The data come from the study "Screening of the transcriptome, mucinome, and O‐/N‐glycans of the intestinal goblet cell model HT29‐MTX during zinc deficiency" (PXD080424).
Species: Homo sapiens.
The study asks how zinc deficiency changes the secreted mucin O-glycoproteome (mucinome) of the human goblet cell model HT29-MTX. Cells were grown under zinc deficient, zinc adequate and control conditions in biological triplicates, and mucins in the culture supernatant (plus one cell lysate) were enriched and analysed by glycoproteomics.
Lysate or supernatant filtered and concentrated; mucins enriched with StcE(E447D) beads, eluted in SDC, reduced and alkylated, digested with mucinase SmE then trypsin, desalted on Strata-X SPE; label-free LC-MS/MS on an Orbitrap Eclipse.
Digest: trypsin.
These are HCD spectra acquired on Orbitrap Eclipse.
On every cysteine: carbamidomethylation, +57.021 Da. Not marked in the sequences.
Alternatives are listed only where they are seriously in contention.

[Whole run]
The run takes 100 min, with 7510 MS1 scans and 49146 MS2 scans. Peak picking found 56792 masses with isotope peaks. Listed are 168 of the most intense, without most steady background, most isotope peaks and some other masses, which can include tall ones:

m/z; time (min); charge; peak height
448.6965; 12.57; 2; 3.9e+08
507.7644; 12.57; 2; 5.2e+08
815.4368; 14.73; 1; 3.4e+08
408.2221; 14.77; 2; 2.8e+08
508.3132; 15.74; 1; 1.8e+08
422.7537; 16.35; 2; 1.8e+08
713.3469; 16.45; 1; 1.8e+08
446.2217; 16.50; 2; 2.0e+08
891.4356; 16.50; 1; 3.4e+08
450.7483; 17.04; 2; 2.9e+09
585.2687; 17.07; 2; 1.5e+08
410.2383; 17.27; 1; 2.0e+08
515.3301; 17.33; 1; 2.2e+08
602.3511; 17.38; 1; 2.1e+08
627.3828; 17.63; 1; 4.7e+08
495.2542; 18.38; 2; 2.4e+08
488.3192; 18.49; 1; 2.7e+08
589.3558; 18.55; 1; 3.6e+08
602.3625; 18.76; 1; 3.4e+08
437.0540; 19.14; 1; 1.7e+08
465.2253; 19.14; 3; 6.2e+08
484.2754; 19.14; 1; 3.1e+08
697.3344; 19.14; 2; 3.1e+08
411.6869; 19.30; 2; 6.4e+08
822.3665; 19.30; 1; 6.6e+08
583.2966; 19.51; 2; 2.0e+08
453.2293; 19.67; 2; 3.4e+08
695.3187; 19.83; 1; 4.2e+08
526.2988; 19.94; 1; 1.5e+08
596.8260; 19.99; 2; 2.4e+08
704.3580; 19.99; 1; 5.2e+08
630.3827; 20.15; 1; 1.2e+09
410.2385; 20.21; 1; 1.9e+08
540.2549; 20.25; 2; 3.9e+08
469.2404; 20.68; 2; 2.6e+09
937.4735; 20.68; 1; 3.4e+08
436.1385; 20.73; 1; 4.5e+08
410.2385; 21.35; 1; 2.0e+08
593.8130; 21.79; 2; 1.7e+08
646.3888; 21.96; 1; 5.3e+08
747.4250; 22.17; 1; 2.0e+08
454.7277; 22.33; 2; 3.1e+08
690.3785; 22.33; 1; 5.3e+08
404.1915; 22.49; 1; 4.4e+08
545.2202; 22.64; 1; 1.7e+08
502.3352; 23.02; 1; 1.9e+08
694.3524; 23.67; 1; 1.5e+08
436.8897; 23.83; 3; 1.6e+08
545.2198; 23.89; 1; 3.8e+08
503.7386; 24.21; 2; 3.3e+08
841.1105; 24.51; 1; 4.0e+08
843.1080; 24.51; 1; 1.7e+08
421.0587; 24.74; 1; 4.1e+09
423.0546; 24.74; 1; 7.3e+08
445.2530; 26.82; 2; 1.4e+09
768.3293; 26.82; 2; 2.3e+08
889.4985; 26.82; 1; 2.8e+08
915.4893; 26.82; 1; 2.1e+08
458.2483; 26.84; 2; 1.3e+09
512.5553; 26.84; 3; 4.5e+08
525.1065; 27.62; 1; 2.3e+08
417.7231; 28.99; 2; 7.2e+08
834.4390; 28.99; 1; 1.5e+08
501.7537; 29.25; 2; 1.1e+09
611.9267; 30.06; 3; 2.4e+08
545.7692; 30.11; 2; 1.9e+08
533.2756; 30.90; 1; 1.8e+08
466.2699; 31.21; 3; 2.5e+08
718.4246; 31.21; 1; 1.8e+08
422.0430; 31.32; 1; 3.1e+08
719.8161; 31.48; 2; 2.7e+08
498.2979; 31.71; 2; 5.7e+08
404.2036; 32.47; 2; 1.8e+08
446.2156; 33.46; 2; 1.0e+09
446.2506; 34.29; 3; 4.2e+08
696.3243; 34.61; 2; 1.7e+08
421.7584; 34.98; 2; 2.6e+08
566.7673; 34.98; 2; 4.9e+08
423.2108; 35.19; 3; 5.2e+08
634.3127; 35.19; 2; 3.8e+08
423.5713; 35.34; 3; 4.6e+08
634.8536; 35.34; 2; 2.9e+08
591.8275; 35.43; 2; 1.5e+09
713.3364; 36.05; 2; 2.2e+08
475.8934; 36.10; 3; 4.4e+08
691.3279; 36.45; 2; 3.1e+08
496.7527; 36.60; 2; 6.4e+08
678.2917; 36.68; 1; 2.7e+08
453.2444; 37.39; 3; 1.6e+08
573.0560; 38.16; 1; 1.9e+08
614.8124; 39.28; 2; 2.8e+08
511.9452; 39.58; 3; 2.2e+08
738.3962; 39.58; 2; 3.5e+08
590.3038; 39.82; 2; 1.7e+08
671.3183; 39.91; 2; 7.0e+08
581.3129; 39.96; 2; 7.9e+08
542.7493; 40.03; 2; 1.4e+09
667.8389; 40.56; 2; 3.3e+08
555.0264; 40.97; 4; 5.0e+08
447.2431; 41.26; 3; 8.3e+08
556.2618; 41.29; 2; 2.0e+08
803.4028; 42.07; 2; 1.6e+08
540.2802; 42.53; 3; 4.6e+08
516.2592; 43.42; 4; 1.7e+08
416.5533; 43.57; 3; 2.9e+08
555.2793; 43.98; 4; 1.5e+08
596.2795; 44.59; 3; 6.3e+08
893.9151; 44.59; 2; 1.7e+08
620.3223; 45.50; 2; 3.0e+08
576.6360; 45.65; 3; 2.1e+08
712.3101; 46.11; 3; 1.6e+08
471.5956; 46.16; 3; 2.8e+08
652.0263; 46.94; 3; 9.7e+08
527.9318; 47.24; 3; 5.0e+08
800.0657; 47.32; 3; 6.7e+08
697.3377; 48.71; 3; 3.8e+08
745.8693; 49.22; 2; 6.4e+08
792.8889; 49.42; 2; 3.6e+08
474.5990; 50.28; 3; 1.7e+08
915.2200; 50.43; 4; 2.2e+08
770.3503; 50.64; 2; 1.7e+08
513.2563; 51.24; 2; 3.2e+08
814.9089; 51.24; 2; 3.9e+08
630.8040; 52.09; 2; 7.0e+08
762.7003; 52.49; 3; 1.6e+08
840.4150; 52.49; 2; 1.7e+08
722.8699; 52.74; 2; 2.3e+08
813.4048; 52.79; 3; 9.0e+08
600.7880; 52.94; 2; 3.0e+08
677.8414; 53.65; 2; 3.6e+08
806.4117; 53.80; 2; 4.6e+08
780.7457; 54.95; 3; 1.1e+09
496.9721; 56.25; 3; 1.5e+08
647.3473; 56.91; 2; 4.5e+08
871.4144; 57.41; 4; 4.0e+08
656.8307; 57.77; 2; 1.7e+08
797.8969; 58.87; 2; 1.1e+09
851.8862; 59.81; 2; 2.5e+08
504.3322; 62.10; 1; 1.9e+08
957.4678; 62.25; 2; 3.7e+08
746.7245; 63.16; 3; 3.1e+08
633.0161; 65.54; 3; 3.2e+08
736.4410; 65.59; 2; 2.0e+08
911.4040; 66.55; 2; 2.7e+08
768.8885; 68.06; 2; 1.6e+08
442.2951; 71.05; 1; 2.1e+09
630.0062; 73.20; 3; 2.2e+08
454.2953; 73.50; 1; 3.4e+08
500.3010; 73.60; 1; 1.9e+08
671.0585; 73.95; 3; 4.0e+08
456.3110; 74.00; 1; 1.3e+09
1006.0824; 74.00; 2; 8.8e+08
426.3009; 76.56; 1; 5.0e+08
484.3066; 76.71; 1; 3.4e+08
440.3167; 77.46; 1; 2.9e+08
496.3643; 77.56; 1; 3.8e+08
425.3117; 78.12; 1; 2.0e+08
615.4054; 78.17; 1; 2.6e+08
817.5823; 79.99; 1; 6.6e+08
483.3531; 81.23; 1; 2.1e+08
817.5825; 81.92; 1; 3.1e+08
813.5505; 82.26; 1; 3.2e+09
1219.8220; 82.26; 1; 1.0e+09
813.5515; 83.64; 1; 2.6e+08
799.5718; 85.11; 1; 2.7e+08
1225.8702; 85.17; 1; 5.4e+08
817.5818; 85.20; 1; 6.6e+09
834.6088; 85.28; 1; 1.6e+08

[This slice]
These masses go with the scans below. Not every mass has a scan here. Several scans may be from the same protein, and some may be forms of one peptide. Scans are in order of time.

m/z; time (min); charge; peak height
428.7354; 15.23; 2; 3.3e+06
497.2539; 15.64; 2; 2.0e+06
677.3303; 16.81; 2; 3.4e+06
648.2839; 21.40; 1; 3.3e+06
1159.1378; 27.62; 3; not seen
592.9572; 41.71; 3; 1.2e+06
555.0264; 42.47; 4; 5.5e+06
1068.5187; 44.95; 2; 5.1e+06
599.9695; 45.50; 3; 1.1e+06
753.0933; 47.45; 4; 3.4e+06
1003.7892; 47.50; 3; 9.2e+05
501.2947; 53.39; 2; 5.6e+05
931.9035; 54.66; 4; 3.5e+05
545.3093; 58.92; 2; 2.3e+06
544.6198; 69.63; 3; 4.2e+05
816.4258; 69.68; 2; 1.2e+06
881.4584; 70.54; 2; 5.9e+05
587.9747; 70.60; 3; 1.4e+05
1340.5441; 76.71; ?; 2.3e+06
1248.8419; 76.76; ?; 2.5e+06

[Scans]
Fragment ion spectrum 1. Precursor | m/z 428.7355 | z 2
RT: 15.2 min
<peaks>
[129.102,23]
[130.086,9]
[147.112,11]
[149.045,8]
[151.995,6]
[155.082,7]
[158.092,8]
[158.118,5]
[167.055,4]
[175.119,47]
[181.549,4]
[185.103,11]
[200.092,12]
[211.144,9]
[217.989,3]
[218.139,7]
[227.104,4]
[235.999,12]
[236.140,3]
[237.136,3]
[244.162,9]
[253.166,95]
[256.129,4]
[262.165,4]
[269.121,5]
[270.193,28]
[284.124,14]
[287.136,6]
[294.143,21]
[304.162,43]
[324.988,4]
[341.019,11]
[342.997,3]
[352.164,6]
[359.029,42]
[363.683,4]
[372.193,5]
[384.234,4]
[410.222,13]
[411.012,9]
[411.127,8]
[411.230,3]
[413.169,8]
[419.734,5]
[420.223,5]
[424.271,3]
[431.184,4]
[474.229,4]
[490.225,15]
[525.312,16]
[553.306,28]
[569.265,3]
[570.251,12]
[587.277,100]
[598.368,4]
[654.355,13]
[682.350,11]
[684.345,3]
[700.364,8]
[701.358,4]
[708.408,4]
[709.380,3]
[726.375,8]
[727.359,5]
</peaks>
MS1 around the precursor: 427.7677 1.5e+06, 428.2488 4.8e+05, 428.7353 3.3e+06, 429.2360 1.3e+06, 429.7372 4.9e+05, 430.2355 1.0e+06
Peaks accounted for: [(175.119, "y1 +R"), (304.162, "y2 +E"), (490.225, "y4 +GE"), (587.277, "y5 +P"), (294.143, "y5++"), (372.193, "y6++ +R"), (270.193, "b2 +LR"), (424.271, "b4 +PG"), (553.306, "b5 +E"), (682.350, "b6 +E"), (158.092, "y1-NH3"), (287.136, "y2-NH3"), (569.265, "y5-H2O"), (570.251, "y5-NH3"), (363.683, "y6-NH3++"), (253.166, "b2-NH3"), (525.312, "a5"), (654.355, "a6"), (419.734, "p-H2O++"), (420.223, "p-NH3++"), (155.082, "internal-PG"), (284.124, "internal-PGE"), (413.169, "internal-PGEE")]
Peptide call: LRPGEER 99%

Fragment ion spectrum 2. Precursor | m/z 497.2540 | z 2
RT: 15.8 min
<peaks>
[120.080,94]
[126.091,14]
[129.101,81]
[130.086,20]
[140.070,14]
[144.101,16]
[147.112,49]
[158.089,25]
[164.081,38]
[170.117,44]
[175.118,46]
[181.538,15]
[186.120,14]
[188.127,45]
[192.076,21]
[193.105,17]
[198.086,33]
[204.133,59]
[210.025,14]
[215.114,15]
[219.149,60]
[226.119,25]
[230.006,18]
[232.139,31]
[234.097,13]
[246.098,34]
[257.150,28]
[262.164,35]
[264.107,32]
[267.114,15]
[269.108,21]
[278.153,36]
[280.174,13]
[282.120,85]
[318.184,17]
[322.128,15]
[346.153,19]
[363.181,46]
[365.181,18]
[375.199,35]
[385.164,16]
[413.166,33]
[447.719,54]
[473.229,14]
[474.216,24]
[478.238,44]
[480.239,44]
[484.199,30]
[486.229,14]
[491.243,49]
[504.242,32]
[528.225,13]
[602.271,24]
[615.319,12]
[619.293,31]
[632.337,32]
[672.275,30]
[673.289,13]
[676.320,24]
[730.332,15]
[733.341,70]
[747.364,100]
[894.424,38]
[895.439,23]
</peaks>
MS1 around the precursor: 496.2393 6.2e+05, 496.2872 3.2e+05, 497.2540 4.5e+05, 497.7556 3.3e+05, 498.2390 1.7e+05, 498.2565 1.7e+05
Peaks accounted for: [(147.112, "y1 +K"), (204.133, "y2 +G"), (375.199, "y4 +GN"), (504.242, "y5 +E"), (632.337, "y6 +K"), (747.364, "y7 +D"), (894.424, "y8 +F"), (447.719, "y8++"), (676.320, "b6"), (129.101, "y1-H2O"), (130.086, "y1-NH3"), (486.229, "y5-H2O"), (615.319, "y6-NH3"), (730.332, "y7-NH3"), (365.181, "y7-H2O++"), (219.149, "a2"), (120.080, "Imm-F")]
Peptide call: VFDKEGNGK 99%

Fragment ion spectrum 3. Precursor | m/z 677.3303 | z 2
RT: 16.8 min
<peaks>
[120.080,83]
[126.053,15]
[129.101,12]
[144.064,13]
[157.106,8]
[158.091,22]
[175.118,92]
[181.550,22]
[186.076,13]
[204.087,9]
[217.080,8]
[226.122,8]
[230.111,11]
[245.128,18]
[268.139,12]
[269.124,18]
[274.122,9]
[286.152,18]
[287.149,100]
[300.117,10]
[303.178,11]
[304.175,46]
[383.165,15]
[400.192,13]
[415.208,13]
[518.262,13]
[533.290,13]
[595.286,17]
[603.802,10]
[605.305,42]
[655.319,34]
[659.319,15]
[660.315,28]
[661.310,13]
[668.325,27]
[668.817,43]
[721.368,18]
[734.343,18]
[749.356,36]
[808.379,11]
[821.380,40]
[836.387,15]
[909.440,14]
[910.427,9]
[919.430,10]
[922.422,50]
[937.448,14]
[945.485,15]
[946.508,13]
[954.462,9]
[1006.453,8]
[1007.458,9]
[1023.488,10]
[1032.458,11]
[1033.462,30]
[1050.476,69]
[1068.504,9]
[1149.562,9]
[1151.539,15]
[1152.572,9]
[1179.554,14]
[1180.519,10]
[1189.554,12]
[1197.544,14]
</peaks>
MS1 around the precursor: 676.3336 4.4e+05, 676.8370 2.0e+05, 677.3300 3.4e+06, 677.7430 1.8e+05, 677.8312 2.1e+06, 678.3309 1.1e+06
Peaks accounted for: [(175.118, "y1 +R"), (303.178, "y2 +Q"), (518.262, "y4 +TN"), (605.305, "y5 +S"), (734.343, "y6 +E"), (821.380, "y7 +S"), (922.422, "y8 +T"), (1050.476, "y9 +Q"), (603.802, "y10++ +R"), (304.175, "b2 +FR"), (533.290, "b4 +QT"), (749.356, "b6 +SE"), (836.387, "b7 +S"), (937.448, "b8 +T"), (1179.554, "b10 +NQ"), (158.091, "y1-NH3"), (286.152, "y2-NH3"), (400.192, "y3-NH3"), (1032.458, "y9-H2O"), (1189.554, "y10-NH3"), (595.286, "y10-NH3++"), (287.149, "b2-NH3"), (415.208, "b3-NH3"), (919.430, "b8-H2O"), (1033.462, "b9-H2O"), (721.368, "a6"), (909.440, "a8"), (1151.539, "a10"), (668.325, "p-H2O++"), (668.817, "p-NH3++"), (217.080, "internal-SE"), (230.111, "internal-QT"), (120.080, "Imm-F")]
Peptide call: FRQTSESTNQR 99%

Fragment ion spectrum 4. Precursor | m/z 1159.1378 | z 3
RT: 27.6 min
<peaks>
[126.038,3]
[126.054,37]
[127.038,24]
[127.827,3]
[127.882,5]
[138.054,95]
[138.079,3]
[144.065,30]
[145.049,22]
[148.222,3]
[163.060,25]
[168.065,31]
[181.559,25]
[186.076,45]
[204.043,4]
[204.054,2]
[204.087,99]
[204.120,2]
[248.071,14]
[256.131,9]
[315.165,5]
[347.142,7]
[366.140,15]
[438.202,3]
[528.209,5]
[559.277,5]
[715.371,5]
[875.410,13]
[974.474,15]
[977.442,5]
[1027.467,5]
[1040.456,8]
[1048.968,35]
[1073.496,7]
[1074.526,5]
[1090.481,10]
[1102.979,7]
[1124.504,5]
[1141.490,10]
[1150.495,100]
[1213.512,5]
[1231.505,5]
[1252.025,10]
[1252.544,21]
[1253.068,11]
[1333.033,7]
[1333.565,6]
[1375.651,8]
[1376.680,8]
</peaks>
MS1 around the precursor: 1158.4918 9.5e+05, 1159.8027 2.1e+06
Peaks accounted for: [(559.277, "y5"), (715.371, "y6 +R"), (875.410, "y7 +C"), (438.202, "y7++"), (974.474, "y8 +V"), (1375.651, "y12"), (248.071, "b2 +SC"), (347.142, "b3 +V"), (315.165, "y3-H2O"), (138.054, "ox HexNAc fragment"), (144.065, "ox HexNAc fragment"), (168.065, "ox HexNAc-2H2O"), (186.076, "ox HexNAc-H2O"), (204.087, "ox HexNAc"), (366.140, "ox HexHexNAc"), (1048.968, "Y0++"), (1150.495, "Y1++"), (1252.025, "Y2++")]
Peptide call: SCVCTN[Glycan:HexNAc2Hex6]SSQVVCRPEEGK 90%

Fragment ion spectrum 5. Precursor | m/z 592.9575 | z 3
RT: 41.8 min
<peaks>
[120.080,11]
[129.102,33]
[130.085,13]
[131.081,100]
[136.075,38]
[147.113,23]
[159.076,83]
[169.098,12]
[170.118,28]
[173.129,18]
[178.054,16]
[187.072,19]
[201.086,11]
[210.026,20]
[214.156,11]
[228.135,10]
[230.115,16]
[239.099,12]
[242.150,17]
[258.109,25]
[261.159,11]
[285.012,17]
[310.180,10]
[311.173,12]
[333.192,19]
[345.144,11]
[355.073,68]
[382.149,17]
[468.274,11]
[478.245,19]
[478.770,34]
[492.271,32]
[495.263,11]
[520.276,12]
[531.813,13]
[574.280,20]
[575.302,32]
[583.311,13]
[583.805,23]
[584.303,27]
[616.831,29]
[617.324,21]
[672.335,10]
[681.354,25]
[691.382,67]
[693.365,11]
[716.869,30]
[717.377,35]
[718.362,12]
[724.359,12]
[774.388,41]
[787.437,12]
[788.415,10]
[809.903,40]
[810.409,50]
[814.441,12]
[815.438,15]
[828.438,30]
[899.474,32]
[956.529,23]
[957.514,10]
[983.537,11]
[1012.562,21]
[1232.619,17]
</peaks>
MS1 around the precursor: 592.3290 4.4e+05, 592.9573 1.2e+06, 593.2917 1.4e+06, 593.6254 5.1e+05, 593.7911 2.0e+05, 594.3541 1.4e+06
Peaks accounted for: [(147.113, "y1 +K"), (310.180, "y2 +Y"), (495.263, "y4 +NA"), (691.382, "y6 +PV"), (828.438, "y7 +H"), (899.474, "y8 +A"), (1012.562, "y9 +L"), (1232.619, "y11 +GY"), (616.831, "y11++"), (681.354, "y12++ +E"), (716.869, "y13++ +A"), (774.388, "y14++ +D"), (809.903, "y15++ +A"), (159.076, "b2 +SA"), (230.115, "b3 +A"), (345.144, "b4 +D"), (129.102, "y1-H2O"), (130.085, "y1-NH3"), (672.335, "y12-H2O++"), (131.081, "a2"), (187.072, "internal-AD"), (258.109, "internal-AAD"), (311.173, "internal-PVN"), (136.075, "Imm-Y"), (717.377, "y13++ 13C"), (810.409, "y15++ 13C")]
Peptide call: SAADAEGYLAHPVNAYK 99%

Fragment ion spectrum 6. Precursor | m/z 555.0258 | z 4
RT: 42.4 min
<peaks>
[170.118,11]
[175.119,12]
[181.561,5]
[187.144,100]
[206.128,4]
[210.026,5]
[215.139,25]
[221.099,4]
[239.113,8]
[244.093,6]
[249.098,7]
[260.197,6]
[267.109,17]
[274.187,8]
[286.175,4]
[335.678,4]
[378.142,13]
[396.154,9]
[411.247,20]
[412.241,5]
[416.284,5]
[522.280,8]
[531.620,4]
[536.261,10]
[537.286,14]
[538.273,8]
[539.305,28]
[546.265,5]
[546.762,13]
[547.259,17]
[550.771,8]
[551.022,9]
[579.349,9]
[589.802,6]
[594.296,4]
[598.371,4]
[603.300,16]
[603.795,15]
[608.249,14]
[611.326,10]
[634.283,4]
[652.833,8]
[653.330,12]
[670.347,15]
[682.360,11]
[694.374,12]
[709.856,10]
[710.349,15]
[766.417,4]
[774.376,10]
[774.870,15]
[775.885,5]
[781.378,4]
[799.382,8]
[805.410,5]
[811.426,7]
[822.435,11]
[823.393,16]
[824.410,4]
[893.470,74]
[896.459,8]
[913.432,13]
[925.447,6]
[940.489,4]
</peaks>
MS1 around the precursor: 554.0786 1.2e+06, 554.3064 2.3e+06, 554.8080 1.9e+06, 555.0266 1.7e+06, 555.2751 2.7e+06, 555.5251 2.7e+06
Peaks accounted for: [(175.119, "y1 +R"), (709.856, "y11++"), (774.376, "y12++ +E"), (215.139, "b2 +IT"), (670.347, "b6"), (335.678, "b6++"), (799.382, "b7 +E"), (653.330, "b6-NH3"), (781.378, "b7-H2O"), (187.144, "a2"), (550.771, "p-NH3++++"), (551.022, "p-NH3++++ 13C")]
Peptide call: ITSPRDEWVFADM[Oxidation]DLLHR 55%; alternatively none of these 45%
Further peaks fit a co-eluting peptide: TIAQDYGVLK (2+, m/z 554.31): y2 260.197, b3 286.175, y4 416.284, y5 579.349, y6 694.374, y7 822.435, y8 893.470

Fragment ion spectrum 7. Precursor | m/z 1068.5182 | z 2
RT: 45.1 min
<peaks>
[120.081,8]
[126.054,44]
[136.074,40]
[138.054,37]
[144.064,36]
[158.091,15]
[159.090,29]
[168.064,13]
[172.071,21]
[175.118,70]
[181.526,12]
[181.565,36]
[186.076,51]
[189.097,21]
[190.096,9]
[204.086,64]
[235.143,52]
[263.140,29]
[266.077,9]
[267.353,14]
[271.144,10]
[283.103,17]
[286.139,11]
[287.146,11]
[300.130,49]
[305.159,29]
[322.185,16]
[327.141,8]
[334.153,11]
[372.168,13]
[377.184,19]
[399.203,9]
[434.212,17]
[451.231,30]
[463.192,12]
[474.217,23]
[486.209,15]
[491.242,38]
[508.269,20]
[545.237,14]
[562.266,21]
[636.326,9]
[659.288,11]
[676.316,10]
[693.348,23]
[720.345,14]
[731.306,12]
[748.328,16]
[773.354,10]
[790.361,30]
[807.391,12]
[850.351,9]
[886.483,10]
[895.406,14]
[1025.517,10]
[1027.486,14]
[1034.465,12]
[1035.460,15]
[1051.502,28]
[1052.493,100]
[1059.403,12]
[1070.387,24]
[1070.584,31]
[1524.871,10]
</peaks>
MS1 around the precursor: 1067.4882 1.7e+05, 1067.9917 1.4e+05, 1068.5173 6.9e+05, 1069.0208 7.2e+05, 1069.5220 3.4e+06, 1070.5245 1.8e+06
Peaks accounted for: none made
Peptide call: none found

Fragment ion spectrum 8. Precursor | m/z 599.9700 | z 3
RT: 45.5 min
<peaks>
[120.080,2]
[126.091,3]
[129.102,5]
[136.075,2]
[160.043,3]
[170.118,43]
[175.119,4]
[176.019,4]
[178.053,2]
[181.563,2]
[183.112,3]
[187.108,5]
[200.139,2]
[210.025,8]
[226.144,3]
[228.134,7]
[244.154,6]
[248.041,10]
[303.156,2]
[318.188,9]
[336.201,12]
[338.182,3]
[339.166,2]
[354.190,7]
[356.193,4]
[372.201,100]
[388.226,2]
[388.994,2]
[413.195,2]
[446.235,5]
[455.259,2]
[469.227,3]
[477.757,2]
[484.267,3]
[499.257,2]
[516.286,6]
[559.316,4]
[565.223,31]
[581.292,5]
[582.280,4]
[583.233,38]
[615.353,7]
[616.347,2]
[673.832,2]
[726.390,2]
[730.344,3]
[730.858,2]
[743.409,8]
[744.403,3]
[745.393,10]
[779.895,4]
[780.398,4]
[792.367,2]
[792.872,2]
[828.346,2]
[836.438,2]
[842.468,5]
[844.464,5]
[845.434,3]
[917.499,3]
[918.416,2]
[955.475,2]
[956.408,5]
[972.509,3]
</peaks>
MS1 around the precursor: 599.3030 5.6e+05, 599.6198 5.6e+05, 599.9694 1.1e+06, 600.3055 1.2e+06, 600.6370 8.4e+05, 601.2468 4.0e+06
Peaks accounted for: [(175.119, "y1 +R"), (388.226, "y3 +VN"), (516.286, "y4 +Q"), (615.353, "y5 +V"), (743.409, "y6 +Q"), (842.468, "y7 +V"), (730.858, "y12++"), (338.182, "b3 +TVH"), (469.227, "b4 +M"), (828.346, "b7 +MPM"), (956.408, "b8 +Q"), (499.257, "y4-NH3"), (726.390, "y6-NH3"), (183.112, "b2-H2O")]
Peptide call: TVHMMPMQVQVQVNR 90%

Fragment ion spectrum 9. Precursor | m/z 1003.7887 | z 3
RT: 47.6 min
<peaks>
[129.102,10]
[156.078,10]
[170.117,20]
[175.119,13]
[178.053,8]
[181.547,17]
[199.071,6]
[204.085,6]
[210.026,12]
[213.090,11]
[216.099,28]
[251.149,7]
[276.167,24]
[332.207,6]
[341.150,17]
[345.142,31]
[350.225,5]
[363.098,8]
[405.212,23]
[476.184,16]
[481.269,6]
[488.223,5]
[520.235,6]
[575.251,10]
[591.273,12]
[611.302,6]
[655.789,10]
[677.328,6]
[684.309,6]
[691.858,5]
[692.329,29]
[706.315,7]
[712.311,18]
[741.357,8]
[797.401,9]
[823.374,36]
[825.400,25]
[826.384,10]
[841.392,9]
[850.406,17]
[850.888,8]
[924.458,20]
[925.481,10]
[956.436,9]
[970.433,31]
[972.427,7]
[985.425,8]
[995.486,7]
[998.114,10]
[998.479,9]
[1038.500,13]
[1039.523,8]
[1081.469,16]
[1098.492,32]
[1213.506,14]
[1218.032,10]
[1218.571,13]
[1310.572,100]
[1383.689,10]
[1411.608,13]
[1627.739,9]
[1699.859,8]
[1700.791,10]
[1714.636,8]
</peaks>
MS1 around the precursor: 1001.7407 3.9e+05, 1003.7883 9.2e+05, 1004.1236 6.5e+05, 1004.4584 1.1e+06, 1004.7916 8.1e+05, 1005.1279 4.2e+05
Peaks accounted for: [(175.119, "y1 +R"), (276.167, "y2 +T"), (405.212, "y3 +E"), (520.235, "y4 +D"), (591.273, "y5 +A"), (692.329, "y6 +T"), (823.374, "y7 +M"), (970.433, "y8 +F"), (1098.492, "y9 +Q"), (1213.506, "y10 +D"), (1310.572, "y11 +P"), (655.789, "y11++"), (1411.608, "y12 +T"), (706.315, "y12++"), (216.099, "b2 +SQ"), (345.142, "b3 +E"), (476.184, "b4 +M"), (575.251, "b5 +V"), (712.311, "b6 +H"), (825.400, "b7 +L"), (924.458, "b8 +V"), (1038.500, "b9 +N"), (850.406, "b15++"), (956.436, "b17++ +PD"), (1081.469, "y9-NH3"), (199.071, "b2-NH3"), (841.392, "b15-H2O++"), (797.401, "a7"), (998.114, "p-NH3+++"), (213.090, "internal-PD"), (251.149, "internal-HL")]
Peptide call: SQEMVHLVNKESSETPDQFMTADETR 99%

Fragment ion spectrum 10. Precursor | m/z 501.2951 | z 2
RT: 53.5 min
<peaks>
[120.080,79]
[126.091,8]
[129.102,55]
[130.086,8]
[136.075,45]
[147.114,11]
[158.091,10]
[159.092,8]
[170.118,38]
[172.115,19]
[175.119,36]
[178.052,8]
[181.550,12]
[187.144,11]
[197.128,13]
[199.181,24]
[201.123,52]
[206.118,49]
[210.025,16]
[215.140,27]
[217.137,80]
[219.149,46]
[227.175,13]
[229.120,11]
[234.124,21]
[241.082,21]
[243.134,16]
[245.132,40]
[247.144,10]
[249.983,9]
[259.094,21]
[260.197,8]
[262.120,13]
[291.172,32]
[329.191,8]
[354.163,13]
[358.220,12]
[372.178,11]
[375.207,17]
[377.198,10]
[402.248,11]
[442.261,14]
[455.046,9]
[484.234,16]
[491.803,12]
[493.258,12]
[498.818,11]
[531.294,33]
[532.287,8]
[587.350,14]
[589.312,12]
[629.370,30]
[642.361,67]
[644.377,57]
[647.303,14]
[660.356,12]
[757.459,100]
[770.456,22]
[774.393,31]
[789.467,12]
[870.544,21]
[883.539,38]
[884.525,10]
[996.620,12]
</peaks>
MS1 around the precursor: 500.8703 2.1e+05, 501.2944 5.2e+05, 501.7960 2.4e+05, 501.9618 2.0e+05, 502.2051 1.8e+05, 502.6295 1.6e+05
Peaks accounted for: [(175.119, "y1 +R"), (402.248, "y3 +NL"), (531.294, "y4 +E"), (644.377, "y5 +I"), (757.459, "y6 +L"), (870.544, "y7 +L"), (245.132, "b2 +ML"), (358.220, "b3 +L"), (158.091, "y1-NH3"), (217.137, "a2")]
Peptide call: MLLIENLR 99%

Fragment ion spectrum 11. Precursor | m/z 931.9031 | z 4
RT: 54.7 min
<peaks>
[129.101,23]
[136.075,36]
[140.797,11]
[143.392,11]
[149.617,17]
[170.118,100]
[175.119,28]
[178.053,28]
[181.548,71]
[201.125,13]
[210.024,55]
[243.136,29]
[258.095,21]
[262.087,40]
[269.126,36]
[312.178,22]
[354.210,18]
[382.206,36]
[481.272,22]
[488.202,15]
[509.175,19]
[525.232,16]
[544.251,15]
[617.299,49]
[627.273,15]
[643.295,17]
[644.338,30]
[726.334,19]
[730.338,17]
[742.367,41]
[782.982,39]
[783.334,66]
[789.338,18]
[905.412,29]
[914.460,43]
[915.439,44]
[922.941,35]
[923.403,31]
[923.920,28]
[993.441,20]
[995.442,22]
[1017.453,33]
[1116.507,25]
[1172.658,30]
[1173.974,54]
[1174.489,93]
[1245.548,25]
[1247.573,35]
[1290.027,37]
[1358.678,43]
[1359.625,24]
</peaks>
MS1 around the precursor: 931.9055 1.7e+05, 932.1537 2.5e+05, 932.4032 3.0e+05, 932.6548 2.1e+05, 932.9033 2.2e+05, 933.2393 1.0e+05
Peaks accounted for: [(175.119, "y1 +R"), (312.178, "y2 +H"), (1017.453, "y8"), (1116.507, "y9 +V"), (1245.548, "y10 +E"), (1173.974, "y19++"), (782.982, "y19+++"), (262.087, "b2 +TC"), (643.295, "b6"), (742.367, "b7 +V"), (905.412, "b8 +Y"), (269.126, "internal-PGN"), (382.206, "internal-PGNL"), (644.338, "internal-PGNLVY"), (136.075, "Imm-Y")]
Peptide call: TCPGNLVYLESGSPCMDTCSHLEVSSLCEEHR 90%

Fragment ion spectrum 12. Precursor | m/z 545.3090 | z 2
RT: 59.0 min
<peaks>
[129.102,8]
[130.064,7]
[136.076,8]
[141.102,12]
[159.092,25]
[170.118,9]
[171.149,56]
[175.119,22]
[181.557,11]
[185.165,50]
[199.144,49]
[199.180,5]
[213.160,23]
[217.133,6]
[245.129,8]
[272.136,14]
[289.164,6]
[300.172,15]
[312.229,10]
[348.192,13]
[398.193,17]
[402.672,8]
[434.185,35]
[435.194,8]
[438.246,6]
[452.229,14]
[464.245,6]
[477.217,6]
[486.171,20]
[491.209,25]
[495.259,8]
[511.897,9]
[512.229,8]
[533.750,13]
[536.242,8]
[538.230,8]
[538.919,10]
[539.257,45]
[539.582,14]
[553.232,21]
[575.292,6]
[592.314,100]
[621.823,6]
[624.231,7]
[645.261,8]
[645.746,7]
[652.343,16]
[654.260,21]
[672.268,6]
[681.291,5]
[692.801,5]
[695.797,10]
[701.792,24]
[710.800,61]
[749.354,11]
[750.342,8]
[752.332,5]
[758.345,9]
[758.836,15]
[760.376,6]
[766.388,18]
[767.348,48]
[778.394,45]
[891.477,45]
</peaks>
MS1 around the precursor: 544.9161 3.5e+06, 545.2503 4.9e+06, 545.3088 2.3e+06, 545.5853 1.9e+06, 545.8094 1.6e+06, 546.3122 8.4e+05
Peaks accounted for: [(348.192, "y3 +SNK"), (495.259, "y4 +F"), (592.314, "y5 +P"), (778.394, "y6 +W"), (891.477, "y7 +I"), (199.144, "b2 +VV"), (312.229, "b3 +I"), (129.102, "y1-H2O"), (575.292, "y5-NH3"), (760.376, "y6-H2O"), (171.149, "a2"), (159.092, "Imm-W")]
Peptide call: VVIWPFSNK 99%

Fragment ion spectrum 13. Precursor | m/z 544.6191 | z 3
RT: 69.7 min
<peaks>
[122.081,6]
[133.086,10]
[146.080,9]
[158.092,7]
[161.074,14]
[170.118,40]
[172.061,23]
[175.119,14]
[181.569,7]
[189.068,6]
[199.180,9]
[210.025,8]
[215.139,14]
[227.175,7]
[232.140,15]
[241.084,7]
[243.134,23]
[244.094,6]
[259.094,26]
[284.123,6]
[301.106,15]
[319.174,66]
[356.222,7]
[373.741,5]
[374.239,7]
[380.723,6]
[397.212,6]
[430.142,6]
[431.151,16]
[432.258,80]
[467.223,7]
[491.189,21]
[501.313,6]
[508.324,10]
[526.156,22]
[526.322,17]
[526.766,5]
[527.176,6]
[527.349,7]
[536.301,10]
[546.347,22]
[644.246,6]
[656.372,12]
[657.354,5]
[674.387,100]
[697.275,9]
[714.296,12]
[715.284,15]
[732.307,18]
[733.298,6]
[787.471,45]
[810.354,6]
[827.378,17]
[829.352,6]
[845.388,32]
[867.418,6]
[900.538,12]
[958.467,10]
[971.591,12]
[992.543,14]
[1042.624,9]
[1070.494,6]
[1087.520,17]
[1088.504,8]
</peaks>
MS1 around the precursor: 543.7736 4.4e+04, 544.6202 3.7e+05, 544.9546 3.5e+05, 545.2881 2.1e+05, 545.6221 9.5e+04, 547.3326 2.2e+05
Peaks accounted for: [(175.119, "y1 +R"), (232.140, "y2 +G"), (319.174, "y3 +S"), (432.258, "y4 +L"), (674.387, "y6 +EI"), (787.471, "y7 +I"), (900.538, "y8 +I"), (971.591, "y9 +A"), (1042.624, "y10 +A"), (189.068, "b2 +GM"), (732.307, "b8"), (845.388, "b9 +I"), (958.467, "b10 +I"), (1087.520, "b11 +E"), (158.092, "y1-NH3"), (656.372, "y6-H2O"), (657.354, "y6-NH3"), (644.246, "b7-NH3"), (714.296, "b8-H2O"), (715.284, "b8-NH3"), (827.378, "b9-H2O"), (1070.494, "b11-NH3"), (161.074, "a2"), (199.180, "internal-II-CO"), (215.139, "internal-IE-CO"), (227.175, "internal-II"), (243.134, "internal-IE"), (244.094, "internal-NE"), (356.222, "internal-IIE")]
Peptide call: GMGTNEAAIIEILSGR 99%

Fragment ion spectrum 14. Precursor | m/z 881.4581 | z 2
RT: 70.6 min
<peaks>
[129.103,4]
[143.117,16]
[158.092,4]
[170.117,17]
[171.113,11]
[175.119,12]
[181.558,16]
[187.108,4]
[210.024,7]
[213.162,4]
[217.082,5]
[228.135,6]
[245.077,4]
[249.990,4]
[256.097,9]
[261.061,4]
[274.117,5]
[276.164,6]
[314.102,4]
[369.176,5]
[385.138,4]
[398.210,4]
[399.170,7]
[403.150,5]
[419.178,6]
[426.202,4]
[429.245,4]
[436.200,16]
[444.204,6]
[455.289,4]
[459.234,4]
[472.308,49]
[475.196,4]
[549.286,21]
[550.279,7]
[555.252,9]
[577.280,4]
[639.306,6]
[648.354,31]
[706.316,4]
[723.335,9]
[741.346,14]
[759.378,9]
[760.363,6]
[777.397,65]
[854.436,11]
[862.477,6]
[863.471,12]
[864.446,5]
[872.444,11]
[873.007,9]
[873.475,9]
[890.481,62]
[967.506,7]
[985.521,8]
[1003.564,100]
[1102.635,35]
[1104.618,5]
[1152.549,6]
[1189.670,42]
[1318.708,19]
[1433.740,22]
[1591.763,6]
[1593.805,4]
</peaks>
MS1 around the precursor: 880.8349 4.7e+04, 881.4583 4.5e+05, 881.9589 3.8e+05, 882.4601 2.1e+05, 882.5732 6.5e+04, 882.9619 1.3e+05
Peaks accounted for: [(175.119, "y1 +R"), (276.164, "y2 +T"), (436.200, "y3 +C"), (549.286, "y4 +L"), (648.354, "y5 +V"), (777.397, "y6 +E"), (890.481, "y7 +I"), (1003.564, "y8 +L"), (1102.635, "y9 +V"), (1189.670, "y10 +S"), (1318.708, "y11 +E"), (1433.740, "y12 +D"), (171.113, "b2 +GL"), (228.135, "b3 +G"), (872.444, "b9"), (985.521, "b10 +I"), (158.092, "y1-NH3"), (419.178, "y3-NH3"), (759.378, "y6-H2O"), (760.363, "y6-NH3"), (426.202, "b5-H2O"), (555.252, "b6-H2O"), (741.346, "b8-H2O"), (854.436, "b9-H2O"), (967.506, "b10-H2O"), (143.117, "a2"), (187.108, "internal-SV"), (213.162, "internal-VL"), (217.082, "internal-TD"), (245.077, "internal-DE"), (403.150, "internal-GTDE"), (455.289, "internal-VLIE")]
Peptide call: GLGTDESVLIEVLCTR 99%

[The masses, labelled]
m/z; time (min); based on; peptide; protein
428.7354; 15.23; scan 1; LRPGEER; ITGB4
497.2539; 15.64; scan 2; VFDKEGNGK; MYL6B
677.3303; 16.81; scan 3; FRQTSESTNQR; TMED9
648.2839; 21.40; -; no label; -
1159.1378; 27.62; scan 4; SCVCTN[Glycan:HexNAc2Hex6]SSQVVCRPEEGK; MUC2
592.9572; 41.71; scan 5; SAADAEGYLAHPVNAYK; P4HA2
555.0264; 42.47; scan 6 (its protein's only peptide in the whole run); ITSPRDEWVFADM[Oxidation]DLLHR (uncertain); PCNX3, if the peptide is right (rests on one peptide)
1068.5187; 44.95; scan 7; no label; -
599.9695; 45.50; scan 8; TVHMMPMQVQVQVNR; MUC2
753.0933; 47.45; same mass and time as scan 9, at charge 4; SQEMVHLVNKESSETPDQFMTADETR; CD44
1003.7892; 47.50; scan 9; SQEMVHLVNKESSETPDQFMTADETR; CD44
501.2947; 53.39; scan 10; MLLIENLR; ITGB4
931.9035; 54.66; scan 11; TCPGNLVYLESGSPCMDTCSHLEVSSLCEEHR; MUC2
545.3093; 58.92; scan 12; VVIWPFSNK; GPA33
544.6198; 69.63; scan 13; GMGTNEAAIIEILSGR; ANXA13
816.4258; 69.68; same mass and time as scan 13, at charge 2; GMGTNEAAIIEILSGR; ANXA13
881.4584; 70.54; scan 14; GLGTDESVLIEVLCTR; ANXA13
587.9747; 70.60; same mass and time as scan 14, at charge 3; GLGTDESVLIEVLCTR; ANXA13
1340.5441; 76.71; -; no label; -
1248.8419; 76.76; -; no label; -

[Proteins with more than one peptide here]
- Scans 1 and 10: 2 peptides of Integrin beta-4 (ITGB4, P16144). These scans cover residues 110-116 and 1282-1289 of its 1822 residues.
- Scans 4, 8 and 11: 3 peptides of Mucin-2 (MUC2, Q02817). These scans cover residues 294-325, 1210-1227 and 4662-4676 of its 5289 residues.
- Scans 13 and 14: 2 peptides of Annexin A13 (ANXA13, P27216). These scans cover residues 29-44 and 101-116 of its 316 residues.